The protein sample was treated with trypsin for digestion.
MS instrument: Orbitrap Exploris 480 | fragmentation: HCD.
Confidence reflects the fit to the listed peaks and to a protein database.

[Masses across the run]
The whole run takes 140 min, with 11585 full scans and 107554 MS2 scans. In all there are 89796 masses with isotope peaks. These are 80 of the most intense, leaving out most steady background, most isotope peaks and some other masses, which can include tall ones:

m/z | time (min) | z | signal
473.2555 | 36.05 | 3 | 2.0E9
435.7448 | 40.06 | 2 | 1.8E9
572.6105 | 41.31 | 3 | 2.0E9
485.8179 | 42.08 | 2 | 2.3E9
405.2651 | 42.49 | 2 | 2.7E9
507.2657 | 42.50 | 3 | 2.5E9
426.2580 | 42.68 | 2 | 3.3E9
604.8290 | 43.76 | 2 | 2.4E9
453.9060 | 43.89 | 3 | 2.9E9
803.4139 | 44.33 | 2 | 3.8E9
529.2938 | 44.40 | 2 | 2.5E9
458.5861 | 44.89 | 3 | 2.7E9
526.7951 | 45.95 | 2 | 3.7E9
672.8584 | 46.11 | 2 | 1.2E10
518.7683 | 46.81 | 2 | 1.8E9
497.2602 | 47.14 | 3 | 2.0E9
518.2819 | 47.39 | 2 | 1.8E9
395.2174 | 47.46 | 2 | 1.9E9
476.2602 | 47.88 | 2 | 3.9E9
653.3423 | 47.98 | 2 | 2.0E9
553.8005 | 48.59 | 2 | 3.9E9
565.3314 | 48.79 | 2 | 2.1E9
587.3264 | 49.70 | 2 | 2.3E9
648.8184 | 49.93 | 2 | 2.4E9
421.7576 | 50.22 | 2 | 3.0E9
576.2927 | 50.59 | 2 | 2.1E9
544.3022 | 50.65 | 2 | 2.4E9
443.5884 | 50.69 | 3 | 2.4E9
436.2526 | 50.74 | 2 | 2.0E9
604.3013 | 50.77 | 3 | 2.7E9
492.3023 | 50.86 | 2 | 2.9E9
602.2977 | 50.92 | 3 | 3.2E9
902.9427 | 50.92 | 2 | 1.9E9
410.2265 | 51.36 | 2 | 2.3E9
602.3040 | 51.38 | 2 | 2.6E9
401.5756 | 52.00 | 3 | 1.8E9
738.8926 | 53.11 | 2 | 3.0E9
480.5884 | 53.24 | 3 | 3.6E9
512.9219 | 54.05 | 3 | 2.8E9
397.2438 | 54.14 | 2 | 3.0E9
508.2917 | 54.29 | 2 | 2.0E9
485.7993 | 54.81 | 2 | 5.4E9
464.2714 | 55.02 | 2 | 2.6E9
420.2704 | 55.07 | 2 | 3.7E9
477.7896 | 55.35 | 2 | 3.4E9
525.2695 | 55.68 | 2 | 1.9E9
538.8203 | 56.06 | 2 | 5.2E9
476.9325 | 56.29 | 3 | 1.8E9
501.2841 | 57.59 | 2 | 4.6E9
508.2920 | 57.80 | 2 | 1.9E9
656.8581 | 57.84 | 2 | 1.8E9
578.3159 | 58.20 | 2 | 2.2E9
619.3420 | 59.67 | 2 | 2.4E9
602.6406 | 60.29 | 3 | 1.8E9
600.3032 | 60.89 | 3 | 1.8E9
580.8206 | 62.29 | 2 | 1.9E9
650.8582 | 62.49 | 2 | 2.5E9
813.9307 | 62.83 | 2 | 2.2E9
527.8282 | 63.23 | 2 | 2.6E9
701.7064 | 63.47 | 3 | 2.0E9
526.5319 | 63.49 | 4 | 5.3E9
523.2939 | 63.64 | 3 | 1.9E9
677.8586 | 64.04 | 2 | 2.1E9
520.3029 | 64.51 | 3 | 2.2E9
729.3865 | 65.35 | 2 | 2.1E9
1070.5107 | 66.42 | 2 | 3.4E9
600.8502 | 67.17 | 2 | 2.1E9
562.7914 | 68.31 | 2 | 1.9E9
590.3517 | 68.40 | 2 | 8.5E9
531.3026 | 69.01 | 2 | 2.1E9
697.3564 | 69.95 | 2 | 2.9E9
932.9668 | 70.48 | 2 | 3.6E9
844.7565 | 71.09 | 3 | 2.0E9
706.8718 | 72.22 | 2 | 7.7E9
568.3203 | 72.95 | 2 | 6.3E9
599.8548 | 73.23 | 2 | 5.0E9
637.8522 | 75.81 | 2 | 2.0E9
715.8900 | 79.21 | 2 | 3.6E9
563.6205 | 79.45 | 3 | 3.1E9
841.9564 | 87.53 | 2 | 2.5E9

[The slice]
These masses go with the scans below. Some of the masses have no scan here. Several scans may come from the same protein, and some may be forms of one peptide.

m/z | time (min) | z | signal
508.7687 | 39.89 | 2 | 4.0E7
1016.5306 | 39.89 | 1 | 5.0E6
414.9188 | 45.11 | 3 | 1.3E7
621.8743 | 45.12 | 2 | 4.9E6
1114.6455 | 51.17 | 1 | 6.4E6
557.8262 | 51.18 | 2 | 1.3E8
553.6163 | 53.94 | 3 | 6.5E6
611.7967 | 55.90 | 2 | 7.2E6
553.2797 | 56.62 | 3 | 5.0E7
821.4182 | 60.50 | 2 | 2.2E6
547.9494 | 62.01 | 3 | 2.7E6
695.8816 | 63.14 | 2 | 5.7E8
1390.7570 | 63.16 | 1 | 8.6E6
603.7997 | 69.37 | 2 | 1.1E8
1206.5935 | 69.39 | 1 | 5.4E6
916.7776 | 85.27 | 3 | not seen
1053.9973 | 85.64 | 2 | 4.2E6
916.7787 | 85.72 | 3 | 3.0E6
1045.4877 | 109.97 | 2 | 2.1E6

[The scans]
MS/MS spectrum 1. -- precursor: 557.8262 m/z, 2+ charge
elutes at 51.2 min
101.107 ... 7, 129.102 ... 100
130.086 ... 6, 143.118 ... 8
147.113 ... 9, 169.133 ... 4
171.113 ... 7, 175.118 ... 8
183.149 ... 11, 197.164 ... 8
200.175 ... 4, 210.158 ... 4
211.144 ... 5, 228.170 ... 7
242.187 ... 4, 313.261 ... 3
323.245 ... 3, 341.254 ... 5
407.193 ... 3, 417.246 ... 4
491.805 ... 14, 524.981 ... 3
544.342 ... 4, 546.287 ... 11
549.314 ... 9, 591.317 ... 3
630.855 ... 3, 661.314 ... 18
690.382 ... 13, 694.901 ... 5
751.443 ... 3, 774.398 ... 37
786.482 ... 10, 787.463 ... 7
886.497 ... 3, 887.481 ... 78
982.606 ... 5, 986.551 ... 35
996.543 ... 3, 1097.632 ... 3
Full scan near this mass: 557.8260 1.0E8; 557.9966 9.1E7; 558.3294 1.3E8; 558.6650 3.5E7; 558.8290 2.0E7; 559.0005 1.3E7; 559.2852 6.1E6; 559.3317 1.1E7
Best hit: KVILDEIER
Posterior probability: 99%
Alternative assignments: none
Fragment ions:
* 175.118 = y1 +R
* 417.246 = y3 +IE
* 546.287 = y4 +E
* 661.314 = y5 +D
* 774.398 = y6 +L
* 887.481 = y7 +I
* 986.551 = y8 +V
* 228.170 = b2 +KV
* 341.254 = b3 +I
* 210.158 = b2-H2O
* 211.144 = b2-NH3
* 323.245 = b3-H2O
* 101.107 = a1
* 200.175 = a2
* 313.261 = a3
* 549.314 = precursor-NH3^2
Likely co-fragmented peptide: VALKYDPVNKVNAIK (3+, m/z 558.00): y1 147.113, b2 171.113, y5 544.342, b6 690.382, y7 786.482, b8 886.497, y9 982.606, y10 1097.632

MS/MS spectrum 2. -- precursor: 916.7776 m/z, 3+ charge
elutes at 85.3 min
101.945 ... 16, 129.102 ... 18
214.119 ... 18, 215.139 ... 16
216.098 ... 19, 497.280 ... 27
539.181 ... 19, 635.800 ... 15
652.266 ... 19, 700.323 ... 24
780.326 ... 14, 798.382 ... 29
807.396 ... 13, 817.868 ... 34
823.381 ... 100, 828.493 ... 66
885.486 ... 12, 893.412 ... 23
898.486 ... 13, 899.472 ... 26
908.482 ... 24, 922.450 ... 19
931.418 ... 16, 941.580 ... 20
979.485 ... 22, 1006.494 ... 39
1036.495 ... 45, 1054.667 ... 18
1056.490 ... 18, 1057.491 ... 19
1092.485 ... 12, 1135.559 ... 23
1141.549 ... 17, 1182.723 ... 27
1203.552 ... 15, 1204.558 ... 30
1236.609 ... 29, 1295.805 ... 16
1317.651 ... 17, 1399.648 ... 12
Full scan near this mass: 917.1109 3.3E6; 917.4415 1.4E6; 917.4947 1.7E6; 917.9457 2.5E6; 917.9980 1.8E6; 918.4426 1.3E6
Best hit: EIDGVKC[Carbamidomethyl]EPIEELTVNVPEEYASK
Posterior probability: 90%
Alternative assignments: none
Fragment ions:
* 823.381 = y7
* 922.450 = y8 +V
* 1036.495 = y9 +N
* 1135.559 = y10 +V
* 1236.609 = y11 +T
* 931.418 = b8
* 1141.549 = b10 +PI
* 635.800 = b11^2 +E
* 1399.648 = b12 +E
* 700.323 = b12^2
* 807.396 = b14^2 +LT
* 129.102 = y1-H2O
* 798.382 = b14-H2O^2
* 215.139 = a2
Likely co-fragmented peptide: DNDGHLQLIPLTTIQR (2+, m/z 917.50): b5 539.181, b6 652.266, b7 780.326, y7 828.493, b8 893.412, y8 941.580, b9 1006.494, y9 1054.667, y10 1182.723, y11 1295.805

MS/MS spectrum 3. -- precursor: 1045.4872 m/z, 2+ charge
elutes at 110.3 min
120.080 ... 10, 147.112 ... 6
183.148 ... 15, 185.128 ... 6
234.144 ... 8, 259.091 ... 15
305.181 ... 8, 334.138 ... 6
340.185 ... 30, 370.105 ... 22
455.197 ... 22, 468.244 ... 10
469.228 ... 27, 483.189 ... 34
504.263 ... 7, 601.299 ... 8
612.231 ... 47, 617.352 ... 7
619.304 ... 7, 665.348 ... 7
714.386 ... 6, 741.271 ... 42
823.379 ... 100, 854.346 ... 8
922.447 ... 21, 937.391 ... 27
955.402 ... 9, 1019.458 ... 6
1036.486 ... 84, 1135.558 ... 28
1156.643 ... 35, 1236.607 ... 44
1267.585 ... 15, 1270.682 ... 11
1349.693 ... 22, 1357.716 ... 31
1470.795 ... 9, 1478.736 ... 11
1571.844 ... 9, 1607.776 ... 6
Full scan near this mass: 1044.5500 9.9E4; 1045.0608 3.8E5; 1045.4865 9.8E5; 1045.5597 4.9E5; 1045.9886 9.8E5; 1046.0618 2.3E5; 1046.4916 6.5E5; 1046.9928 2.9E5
Compared with scan 2, this peptide measures about 658.35 Da lighter. Recurring here: scan 2's y7, y8, y9, y10 and y11. Shifted by that mass: scan 2's b10 to 483.189 (b4 here).
Best hit: C[Pyro-carbamidomethyl]EPIEELTVNVPEEYASK
Posterior probability: 70%
Alternative assignments: none
Fragment ions:
* 147.112 = y1 +K
* 234.144 = y2 +S
* 305.181 = y3 +A
* 468.244 = y4 +Y
* 823.379 = y7 +PEE
* 922.447 = y8 +V
* 1036.486 = y9 +N
* 1135.558 = y10 +V
* 1236.607 = y11 +T
* 1349.693 = y12 +L
* 1478.736 = y13 +E
* 1607.776 = y14 +E
* 370.105 = b3 +C[Pyro-carbamidomethyl]EP
* 483.189 = b4 +I
* 612.231 = b5 +E
* 741.271 = b6 +E
* 854.346 = b7 +L
* 955.402 = b8 +T
* 1267.585 = b11 +VNV
* 1019.458 = y9-NH3
* 937.391 = b8-H2O
* 455.197 = a4
* 259.091 = int EE
* 340.185 = int EPI
* 469.228 = int EPIE

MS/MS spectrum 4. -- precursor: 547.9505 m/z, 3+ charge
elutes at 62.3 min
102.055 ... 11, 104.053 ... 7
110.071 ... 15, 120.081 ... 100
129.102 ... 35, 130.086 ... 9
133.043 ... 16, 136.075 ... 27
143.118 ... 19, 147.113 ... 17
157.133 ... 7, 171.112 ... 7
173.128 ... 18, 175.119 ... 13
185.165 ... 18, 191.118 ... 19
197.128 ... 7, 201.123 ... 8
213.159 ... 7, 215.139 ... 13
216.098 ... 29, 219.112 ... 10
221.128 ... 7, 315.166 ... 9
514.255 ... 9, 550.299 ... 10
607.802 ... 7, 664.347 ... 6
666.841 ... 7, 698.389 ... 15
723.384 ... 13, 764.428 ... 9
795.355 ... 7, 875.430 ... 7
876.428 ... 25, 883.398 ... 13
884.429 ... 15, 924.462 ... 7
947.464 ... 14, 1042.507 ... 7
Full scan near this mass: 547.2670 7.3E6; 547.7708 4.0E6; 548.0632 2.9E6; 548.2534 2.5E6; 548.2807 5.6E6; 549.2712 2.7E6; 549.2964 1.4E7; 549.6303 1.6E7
Best hit: TNVLTASAGEAIMAHR
Posterior probability: 99%
Alternative assignments: none
Fragment ions:
* 175.119 = y1 +R
* 514.255 = y4 +MAH
* 884.429 = y8
* 1042.507 = y10 +SA
* 607.802 = y12^2 +TA
* 664.347 = y13^2 +L
* 216.098 = b2 +TN
* 315.166 = b3 +V
* 102.055 = imm E
* 104.053 = imm M
* 110.071 = imm H

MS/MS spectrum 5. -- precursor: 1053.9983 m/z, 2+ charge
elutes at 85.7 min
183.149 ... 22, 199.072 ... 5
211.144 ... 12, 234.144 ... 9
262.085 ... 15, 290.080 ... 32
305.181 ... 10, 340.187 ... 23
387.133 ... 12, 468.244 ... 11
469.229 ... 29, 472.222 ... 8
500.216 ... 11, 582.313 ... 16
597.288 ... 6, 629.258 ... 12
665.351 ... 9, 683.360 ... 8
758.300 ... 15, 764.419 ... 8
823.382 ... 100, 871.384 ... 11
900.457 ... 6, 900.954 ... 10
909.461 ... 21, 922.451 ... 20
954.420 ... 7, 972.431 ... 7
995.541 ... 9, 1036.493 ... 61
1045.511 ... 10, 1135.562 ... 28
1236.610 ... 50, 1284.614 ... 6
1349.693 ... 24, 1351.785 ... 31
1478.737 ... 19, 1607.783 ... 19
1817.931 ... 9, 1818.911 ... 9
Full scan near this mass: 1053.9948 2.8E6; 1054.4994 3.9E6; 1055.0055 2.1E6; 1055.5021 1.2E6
Relative to scan 2, this peptide measures about 641.33 Da lighter. The peaks in common include that scan's y7, y8, y9, y10 and y11. Moved by the same mass: that scan's b10 to 500.216 (b4 here).
Best hit: C[Carbamidomethyl]EPIEELTVNVPEEYASK
Posterior probability: 99%
Alternative assignments: none
Fragment ions:
* 234.144 = y2 +SK
* 305.181 = y3 +A
* 468.244 = y4 +Y
* 597.288 = y5 +E
* 823.382 = y7 +PE
* 922.451 = y8 +V
* 1036.493 = y9 +N
* 1135.562 = y10 +V
* 1236.610 = y11 +T
* 1349.693 = y12 +L
* 1478.737 = y13 +E
* 1607.783 = y14 +E
* 909.461 = y16^2 +PI
* 290.080 = b2 +C[Carbamidomethyl]E
* 387.133 = b3 +P
* 500.216 = b4 +I
* 629.258 = b5 +E
* 758.300 = b6 +E
* 871.384 = b7 +L
* 972.431 = b8 +T
* 1284.614 = b11 +VNV
* 900.457 = y16-H2O^2
* 900.954 = y16-NH3^2
* 954.420 = b8-H2O
* 262.085 = a2
* 472.222 = a4
* 183.149 = int PI-CO
* 211.144 = int PI
* 340.187 = int EPI
* 469.229 = int EPIE
* 582.313 = int PIEEL
* 683.360 = int PIEELT

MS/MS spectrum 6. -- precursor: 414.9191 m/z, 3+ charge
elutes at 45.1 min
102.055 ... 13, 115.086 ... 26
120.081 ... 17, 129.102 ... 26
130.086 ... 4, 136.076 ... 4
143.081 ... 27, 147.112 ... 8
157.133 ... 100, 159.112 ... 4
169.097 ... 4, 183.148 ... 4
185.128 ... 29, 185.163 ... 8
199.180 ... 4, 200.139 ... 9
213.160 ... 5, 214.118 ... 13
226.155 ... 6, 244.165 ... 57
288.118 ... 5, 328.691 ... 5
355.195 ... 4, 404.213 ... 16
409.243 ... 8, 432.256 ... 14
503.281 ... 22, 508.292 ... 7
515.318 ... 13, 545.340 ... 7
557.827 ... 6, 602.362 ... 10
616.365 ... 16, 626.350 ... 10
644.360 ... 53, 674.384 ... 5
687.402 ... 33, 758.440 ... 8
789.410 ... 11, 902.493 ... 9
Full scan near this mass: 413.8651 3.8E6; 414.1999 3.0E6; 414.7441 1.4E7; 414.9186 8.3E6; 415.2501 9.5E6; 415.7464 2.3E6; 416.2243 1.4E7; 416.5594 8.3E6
Compared with scan 1, this peptide measures about 128.10 Da heavier. Shifted by that mass: that scan's y3 to 545.340 (y4 here), y4 to 674.384 (y5 here), y5 to 789.410 (y6 here), y6 to 902.493 (y7 here).
Best hit: KVILDEIERK
Posterior probability: 90%
Alternative assignments: none
Fragment ions:
* 147.112 = y1 +K
* 432.256 = y3 +ER
* 545.340 = y4 +I
* 674.384 = y5 +E
* 789.410 = y6 +D
* 902.493 = y7 +L
* 508.292 = y8^2 +I
* 557.827 = y9^2 +V
* 129.102 = y1-H2O
* 130.086 = y1-NH3
* 328.691 = y5-H2O^2
* 409.243 = precursor-NH3^3
* 102.055 = imm E

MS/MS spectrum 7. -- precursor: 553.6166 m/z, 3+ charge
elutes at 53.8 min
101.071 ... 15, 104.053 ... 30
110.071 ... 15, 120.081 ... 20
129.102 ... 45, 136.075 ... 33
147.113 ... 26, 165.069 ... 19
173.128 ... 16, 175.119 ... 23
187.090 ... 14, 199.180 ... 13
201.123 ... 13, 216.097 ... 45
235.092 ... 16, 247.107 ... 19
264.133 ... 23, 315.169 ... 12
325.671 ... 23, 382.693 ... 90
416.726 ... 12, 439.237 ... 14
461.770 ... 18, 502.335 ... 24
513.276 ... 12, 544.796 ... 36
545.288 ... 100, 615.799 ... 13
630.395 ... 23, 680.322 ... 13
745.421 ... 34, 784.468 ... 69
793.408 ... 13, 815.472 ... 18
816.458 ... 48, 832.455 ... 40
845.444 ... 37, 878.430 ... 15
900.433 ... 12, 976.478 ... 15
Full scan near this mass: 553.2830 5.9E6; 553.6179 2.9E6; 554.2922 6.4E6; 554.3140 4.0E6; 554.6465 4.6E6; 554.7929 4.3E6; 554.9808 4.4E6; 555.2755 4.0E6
Best hit: TNVLTASAGEAIM[Oxidation]AHR at M+1
Posterior probability: 70%
Alternative assignments: none
Fragment ions:
* 175.119 = y1 +R
* 900.433 = y8
* 615.799 = y12^2
* 216.097 = b2 +TN
* 315.169 = b3 +V
* 104.053 = imm M
* 110.071 = imm H

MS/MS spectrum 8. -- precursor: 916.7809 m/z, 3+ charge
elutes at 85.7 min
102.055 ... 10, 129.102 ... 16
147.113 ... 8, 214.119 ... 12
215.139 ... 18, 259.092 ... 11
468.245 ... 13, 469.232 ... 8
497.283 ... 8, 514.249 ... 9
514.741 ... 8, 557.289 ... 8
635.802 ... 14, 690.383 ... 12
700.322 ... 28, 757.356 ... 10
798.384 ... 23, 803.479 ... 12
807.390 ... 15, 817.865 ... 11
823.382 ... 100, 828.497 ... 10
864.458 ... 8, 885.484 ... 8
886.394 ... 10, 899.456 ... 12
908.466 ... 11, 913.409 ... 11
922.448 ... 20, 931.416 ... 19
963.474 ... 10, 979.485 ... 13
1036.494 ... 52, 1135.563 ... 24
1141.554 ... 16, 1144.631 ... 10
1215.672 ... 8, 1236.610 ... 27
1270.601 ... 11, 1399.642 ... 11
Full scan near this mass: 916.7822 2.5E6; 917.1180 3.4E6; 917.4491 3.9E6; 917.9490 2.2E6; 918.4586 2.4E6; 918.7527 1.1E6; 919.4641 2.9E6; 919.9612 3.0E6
The same precursor as scan 2 and at about the same time. Recurring here: that scan's b12, b12^2, b14^2, y7, y8, y9, y10 and y11.
Best hit: EIDGVKC[Carbamidomethyl]EPIEELTVNVPEEYASK
Posterior probability: 99%
Alternative assignments: none
Fragment ions:
* 147.113 = y1 +K
* 468.245 = y4 +YAS
* 823.382 = y7 +PEE
* 922.448 = y8 +V
* 1036.494 = y9 +N
* 1135.563 = y10 +V
* 1236.610 = y11 +T
* 514.249 = b5
* 931.416 = b8 +KC[Carbamidomethyl]E
* 514.741 = b9^2 +P
* 1141.554 = b10 +I
* 1270.601 = b11 +E
* 635.802 = b11^2
* 1399.642 = b12 +E
* 700.322 = b12^2
* 807.390 = b14^2 +LT
* 963.474 = b17^2 +VNV
* 129.102 = y1-H2O
* 913.409 = b8-H2O
* 798.384 = b14-H2O^2
* 102.055 = a1
* 215.139 = a2
* 214.119 = int VN
* 259.092 = int EE
* 469.232 = int EPIE

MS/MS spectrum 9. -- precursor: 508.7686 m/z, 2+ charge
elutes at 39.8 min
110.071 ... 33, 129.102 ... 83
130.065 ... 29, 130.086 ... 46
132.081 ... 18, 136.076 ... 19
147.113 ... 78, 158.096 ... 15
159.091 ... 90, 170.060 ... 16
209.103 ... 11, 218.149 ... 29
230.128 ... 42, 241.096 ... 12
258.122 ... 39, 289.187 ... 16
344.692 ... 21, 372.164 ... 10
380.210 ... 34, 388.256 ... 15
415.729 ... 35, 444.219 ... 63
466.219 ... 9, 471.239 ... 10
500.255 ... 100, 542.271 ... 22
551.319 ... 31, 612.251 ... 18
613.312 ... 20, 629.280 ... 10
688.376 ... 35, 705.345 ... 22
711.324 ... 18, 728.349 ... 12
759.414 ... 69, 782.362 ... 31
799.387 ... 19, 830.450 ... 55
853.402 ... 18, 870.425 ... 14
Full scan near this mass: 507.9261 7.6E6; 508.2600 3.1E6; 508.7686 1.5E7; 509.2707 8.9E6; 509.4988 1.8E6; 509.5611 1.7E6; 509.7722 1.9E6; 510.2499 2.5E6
Best hit: WAAHYVAAK
Posterior probability: 99%
Alternative assignments: none
Fragment ions:
* 147.113 = y1 +K
* 218.149 = y2 +A
* 289.187 = y3 +A
* 388.256 = y4 +V
* 551.319 = y5 +Y
* 688.376 = y6 +H
* 344.692 = y6^2
* 759.414 = y7 +A
* 380.210 = y7^2
* 830.450 = y8 +A
* 415.729 = y8^2
* 258.122 = b2 +WA
* 466.219 = b4 +AH
* 629.280 = b5 +Y
* 728.349 = b6 +V
* 799.387 = b7 +A
* 870.425 = b8 +A
* 129.102 = y1-H2O
* 130.086 = y1-NH3
* 230.128 = a2
* 500.255 = precursor-NH3^2
* 209.103 = int AH
* 372.164 = int AHY
* 110.071 = imm H
* 136.076 = imm Y
* 159.091 = imm W

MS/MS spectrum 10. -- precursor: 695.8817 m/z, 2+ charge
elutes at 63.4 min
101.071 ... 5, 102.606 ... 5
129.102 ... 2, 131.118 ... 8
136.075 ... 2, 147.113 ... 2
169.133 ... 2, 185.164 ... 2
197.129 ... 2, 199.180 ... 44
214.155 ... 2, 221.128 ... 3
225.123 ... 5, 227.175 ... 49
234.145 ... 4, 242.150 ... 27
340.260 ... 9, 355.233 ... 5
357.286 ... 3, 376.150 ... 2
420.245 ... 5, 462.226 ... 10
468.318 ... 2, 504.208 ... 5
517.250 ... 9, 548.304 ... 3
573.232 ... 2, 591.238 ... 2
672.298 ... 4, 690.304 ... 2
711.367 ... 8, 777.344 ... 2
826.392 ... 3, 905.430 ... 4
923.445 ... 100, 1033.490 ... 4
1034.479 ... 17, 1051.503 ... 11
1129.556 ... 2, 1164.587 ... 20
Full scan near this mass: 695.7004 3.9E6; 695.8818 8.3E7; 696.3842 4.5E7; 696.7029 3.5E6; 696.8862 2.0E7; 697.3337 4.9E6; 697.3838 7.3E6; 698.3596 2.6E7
Best hit: LIIQPDYQSVSK
Posterior probability: 99%
Alternative assignments: none
Fragment ions:
* 147.113 = y1 +K
* 234.145 = y2 +S
* 420.245 = y4 +SV
* 548.304 = y5 +Q
* 711.367 = y6 +Y
* 826.392 = y7 +D
* 923.445 = y8 +P
* 462.226 = y8^2
* 1051.503 = y9 +Q
* 1164.587 = y10 +I
* 227.175 = b2 +LI
* 340.260 = b3 +I
* 468.318 = b4 +Q
* 129.102 = y1-H2O
* 905.430 = y8-H2O
* 1033.490 = y9-H2O
* 1034.479 = y9-NH3
* 517.250 = y9-H2O^2
* 199.180 = a2
* 214.155 = int IQ-CO
* 242.150 = int IQ
* 355.233 = int IIQ
* 376.150 = int PDY
* 504.208 = int QPDY
* 591.238 = int PDYQS
* 690.304 = int PDYQSV
* 101.071 = imm Q
* 136.075 = imm Y

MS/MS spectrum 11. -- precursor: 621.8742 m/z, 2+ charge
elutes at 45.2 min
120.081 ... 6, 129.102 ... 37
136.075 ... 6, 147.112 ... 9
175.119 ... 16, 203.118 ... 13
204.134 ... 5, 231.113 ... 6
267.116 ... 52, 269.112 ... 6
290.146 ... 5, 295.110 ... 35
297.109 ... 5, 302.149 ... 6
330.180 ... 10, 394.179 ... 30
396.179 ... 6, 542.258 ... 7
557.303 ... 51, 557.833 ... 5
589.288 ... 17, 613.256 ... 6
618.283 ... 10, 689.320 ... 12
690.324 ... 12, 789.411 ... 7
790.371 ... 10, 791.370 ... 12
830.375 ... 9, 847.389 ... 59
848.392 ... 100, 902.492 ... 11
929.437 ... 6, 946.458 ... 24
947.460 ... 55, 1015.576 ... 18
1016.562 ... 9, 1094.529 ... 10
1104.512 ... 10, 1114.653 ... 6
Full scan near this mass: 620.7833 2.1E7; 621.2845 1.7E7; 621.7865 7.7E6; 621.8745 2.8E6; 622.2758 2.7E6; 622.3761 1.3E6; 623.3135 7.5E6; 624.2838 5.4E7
The same neutral mass as scan 6, in a different charge state and at about the same time. Recurring here: that scan's y1, y6, y7 and y9^2.
Best hit: KVILDEIERK
Posterior probability: 90%
Alternative assignments: none
Fragment ions:
* 147.112 = y1 +K
* 789.411 = y6
* 902.492 = y7 +L
* 1015.576 = y8 +I
* 1114.653 = y9 +V
* 557.833 = y9^2
* 129.102 = y1-H2O
Likely co-fragmented peptide: M[Oxidation]FVGTAAQEDR (2+, m/z 620.78): y1 175.119, y2 290.146, b2 295.110, b3 394.179, y5 618.283, y6 689.320, y7 790.371, y8 847.389, y9 946.458

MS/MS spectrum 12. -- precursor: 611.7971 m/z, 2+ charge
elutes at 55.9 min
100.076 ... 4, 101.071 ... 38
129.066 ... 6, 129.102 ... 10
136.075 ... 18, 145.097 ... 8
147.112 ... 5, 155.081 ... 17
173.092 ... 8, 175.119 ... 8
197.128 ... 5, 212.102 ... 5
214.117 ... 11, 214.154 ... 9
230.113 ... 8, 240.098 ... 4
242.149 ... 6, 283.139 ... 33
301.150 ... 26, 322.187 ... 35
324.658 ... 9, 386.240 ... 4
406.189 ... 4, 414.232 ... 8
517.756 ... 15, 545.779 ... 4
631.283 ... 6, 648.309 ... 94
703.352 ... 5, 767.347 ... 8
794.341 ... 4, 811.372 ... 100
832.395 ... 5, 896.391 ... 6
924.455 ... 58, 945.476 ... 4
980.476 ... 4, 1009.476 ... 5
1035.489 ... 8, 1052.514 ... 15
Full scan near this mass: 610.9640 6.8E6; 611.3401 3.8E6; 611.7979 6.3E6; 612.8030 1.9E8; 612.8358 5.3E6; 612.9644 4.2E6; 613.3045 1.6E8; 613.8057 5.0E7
Best hit: VNLEFNM[Oxidation]PSR
Posterior probability: 90%
Alternative assignments: none
Fragment ions:
* 175.119 = y1 +R
* 767.347 = y6
* 896.391 = y7 +E
* 1009.476 = y8 +L
* 214.117 = b2 +VN
* 703.352 = y6-CH4SO
* 832.395 = y7-CH4SO
* 945.476 = y8-CH4SO

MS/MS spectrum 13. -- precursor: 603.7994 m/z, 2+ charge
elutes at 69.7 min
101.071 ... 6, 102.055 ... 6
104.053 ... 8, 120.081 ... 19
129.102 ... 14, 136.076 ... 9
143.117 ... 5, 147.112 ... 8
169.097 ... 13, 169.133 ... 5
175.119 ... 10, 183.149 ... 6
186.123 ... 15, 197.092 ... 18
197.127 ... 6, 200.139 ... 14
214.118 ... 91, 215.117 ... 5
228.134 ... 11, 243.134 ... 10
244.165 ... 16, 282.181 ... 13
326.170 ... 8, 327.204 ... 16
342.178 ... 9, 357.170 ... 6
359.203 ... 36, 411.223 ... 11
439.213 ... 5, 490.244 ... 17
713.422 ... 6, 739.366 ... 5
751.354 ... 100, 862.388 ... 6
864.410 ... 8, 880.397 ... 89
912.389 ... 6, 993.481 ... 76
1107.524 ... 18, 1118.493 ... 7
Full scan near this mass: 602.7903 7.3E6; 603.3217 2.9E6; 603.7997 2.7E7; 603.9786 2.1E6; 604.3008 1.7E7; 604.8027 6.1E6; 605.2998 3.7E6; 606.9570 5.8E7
Compared with scan 12, this peptide measures about 16.00 Da lighter. The peaks in common include scan 12's b2 and y1. Moved by the same mass: that scan's y6 to 751.354, y7 to 880.397, y8 to 993.481.
Best hit: VNLEFNMPSR
Posterior probability: 99%
Alternative assignments: none
Fragment ions:
* 175.119 = y1 +R
* 359.203 = y3 +PS
* 490.244 = y4 +M
* 751.354 = y6 +FN
* 880.397 = y7 +E
* 993.481 = y8 +L
* 1107.524 = y9 +N
* 214.118 = b2 +VN
* 327.204 = b3 +L
* 342.178 = y3-NH3
* 862.388 = y7-H2O
* 197.092 = b2-NH3
* 439.213 = b4-NH3
* 186.123 = a2
* 200.139 = int NL-CO
* 228.134 = int NL
* 243.134 = int LE
* 102.055 = imm E
* 104.053 = imm M
* 120.081 = imm F

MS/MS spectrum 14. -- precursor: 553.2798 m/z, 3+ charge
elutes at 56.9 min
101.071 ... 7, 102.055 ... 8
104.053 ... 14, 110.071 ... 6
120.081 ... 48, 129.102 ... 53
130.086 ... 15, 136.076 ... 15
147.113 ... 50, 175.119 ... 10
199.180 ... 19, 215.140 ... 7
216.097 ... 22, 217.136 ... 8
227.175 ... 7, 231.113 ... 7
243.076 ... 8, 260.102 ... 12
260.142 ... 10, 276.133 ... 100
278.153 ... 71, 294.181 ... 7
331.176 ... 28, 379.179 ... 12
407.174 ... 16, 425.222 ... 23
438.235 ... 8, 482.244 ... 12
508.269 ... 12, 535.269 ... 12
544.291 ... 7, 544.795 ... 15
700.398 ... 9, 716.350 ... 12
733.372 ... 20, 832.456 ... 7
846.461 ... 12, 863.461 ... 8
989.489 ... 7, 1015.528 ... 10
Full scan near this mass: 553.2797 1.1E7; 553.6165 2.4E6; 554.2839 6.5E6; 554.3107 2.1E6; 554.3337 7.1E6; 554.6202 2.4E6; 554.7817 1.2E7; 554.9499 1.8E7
Best hit: TNVLTASAGEAIM[Oxidation]AHR
Posterior probability: 60%
Alternative assignments: none
Fragment ions:
* 175.119 = y1 +R
* 216.097 = b2 +TN
* 733.372 = b15-H2O^2
* 102.055 = imm E
* 104.053 = imm M
* 110.071 = imm H

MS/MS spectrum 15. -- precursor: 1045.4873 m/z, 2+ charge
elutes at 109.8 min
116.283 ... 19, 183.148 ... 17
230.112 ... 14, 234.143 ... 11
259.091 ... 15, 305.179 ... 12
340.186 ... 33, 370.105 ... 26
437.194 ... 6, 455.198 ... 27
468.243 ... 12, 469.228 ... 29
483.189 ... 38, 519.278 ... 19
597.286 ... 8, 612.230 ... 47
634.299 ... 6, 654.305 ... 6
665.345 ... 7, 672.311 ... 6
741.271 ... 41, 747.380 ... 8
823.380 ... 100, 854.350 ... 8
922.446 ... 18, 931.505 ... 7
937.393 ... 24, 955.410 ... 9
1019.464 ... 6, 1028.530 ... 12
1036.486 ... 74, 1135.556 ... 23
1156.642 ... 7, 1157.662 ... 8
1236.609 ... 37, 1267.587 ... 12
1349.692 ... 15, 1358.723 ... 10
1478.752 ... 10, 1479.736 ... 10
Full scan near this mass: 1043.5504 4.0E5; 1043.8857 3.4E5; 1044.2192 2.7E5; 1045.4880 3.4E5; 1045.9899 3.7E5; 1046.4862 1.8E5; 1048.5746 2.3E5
Relative to scan 5, the neutral mass is about 17.02 Da lighter. The peaks in common include that scan's y5, y7, y8, y9, y10, y11, y12 and y13. Moved by the same mass: scan 5's b3 to 370.105, b4 to 483.189, b5 to 612.230, b6 to 741.271, b7 to 854.350.
Best hit: C[Pyro-carbamidomethyl]EPIEELTVNVPEEYASK
Posterior probability: 70%
Alternative assignments: none
Fragment ions:
* 234.143 = y2 +SK
* 305.179 = y3 +A
* 468.243 = y4 +Y
* 597.286 = y5 +E
* 823.380 = y7 +PE
* 922.446 = y8 +V
* 1036.486 = y9 +N
* 1135.556 = y10 +V
* 1236.609 = y11 +T
* 1349.692 = y12 +L
* 1478.752 = y13 +E
* 370.105 = b3 +C[Pyro-carbamidomethyl]EP
* 483.189 = b4 +I
* 612.230 = b5 +E
* 741.271 = b6 +E
* 854.350 = b7 +L
* 955.410 = b8 +T
* 1267.587 = b11 +VNV
* 1019.464 = y9-NH3
* 937.393 = b8-H2O
* 259.091 = int EE
* 340.186 = int EPI
* 469.228 = int EPIE

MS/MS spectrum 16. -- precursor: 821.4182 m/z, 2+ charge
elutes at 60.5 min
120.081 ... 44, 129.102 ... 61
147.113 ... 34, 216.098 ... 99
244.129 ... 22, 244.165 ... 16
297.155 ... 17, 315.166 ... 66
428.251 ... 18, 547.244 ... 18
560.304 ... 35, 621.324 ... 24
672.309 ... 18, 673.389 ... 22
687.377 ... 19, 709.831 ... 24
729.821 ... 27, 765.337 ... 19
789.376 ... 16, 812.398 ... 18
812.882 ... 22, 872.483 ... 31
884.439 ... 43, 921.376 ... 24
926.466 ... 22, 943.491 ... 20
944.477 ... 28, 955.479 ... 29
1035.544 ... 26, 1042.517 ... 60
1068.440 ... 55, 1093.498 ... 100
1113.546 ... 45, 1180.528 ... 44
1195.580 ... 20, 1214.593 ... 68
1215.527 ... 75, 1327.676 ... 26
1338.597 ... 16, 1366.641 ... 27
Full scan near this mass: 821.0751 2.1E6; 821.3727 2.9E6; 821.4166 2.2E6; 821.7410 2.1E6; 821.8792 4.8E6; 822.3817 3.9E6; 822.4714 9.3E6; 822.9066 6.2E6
The same neutral mass as scan 4, at another charge, but 2 min earlier. The peaks in common include scan 4's b2, b3, y8 and y10.
Best hit: TNVLTASAGEAIMAHR
Posterior probability: 99%
Alternative assignments: none
Fragment ions:
* 884.439 = y8
* 955.479 = y9 +A
* 1042.517 = y10 +S
* 1113.546 = y11 +A
* 1214.593 = y12 +T
* 1327.676 = y13 +L
* 216.098 = b2 +TN
* 315.166 = b3 +V
* 428.251 = b4 +L
* 944.477 = b10
* 297.155 = b3-H2O
* 926.466 = b10-H2O
Likely co-fragmented peptide: GAM[Oxidation]GNC[Carbamidomethyl]YAQLGQLDK (2+, m/z 821.36): y1 147.113, y5 560.304, y6 673.389, y8 872.483, y9 1035.544, y10 1195.580, y12 1366.641

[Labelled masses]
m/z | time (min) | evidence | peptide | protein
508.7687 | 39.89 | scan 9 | WAAHYVAAK | nagB
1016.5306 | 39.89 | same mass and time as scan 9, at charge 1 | WAAHYVAAK | nagB
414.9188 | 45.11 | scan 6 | KVILDEIERK | typA
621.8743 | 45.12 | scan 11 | KVILDEIERK | typA
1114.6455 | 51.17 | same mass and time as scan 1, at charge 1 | KVILDEIER | typA
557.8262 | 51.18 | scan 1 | KVILDEIER | typA
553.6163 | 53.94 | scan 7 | TNVLTASAGEAIM[Oxidation]AHR at M+1 (uncertain) | typA, if the peptide is right
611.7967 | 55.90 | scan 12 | VNLEFNM[Oxidation]PSR | typA
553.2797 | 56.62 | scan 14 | TNVLTASAGEAIM[Oxidation]AHR (uncertain) | typA, if the peptide is right
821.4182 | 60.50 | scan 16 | TNVLTASAGEAIMAHR | typA
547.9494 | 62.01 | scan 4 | TNVLTASAGEAIMAHR | typA
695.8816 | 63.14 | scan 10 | LIIQPDYQSVSK | nagB
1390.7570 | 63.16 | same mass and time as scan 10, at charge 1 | LIIQPDYQSVSK | nagB
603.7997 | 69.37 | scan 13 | VNLEFNMPSR | typA
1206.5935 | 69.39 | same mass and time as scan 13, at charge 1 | VNLEFNMPSR | typA
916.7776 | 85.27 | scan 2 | EIDGVKC[Carbamidomethyl]EPIEELTVNVPEEYASK | typA
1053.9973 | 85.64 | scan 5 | C[Carbamidomethyl]EPIEELTVNVPEEYASK | typA
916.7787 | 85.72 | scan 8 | EIDGVKC[Carbamidomethyl]EPIEELTVNVPEEYASK | typA
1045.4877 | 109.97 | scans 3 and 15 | C[Pyro-carbamidomethyl]EPIEELTVNVPEEYASK (uncertain) | typA, if the peptide is right

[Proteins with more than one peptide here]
- Scans 1, 2, 4, 5, 6, 8, 11, 12, 13 and 16: 6 peptides of Large ribosomal subunit assembly factor BipA (typA, A0A6N2UYS3, Bacteroides intestinalis). These scans cover residues 417-440, 462-471, 478-493 and 613-622 of its 627 residues. Scans 3, 7, 14 and 15 may belong here too.
- Scans 9 and 10: 2 peptides of Glucosamine-6-phosphate deaminase (nagB, A0A412XXS9, Bacteroides intestinalis). These scans cover residues 3-23 of its 270 residues.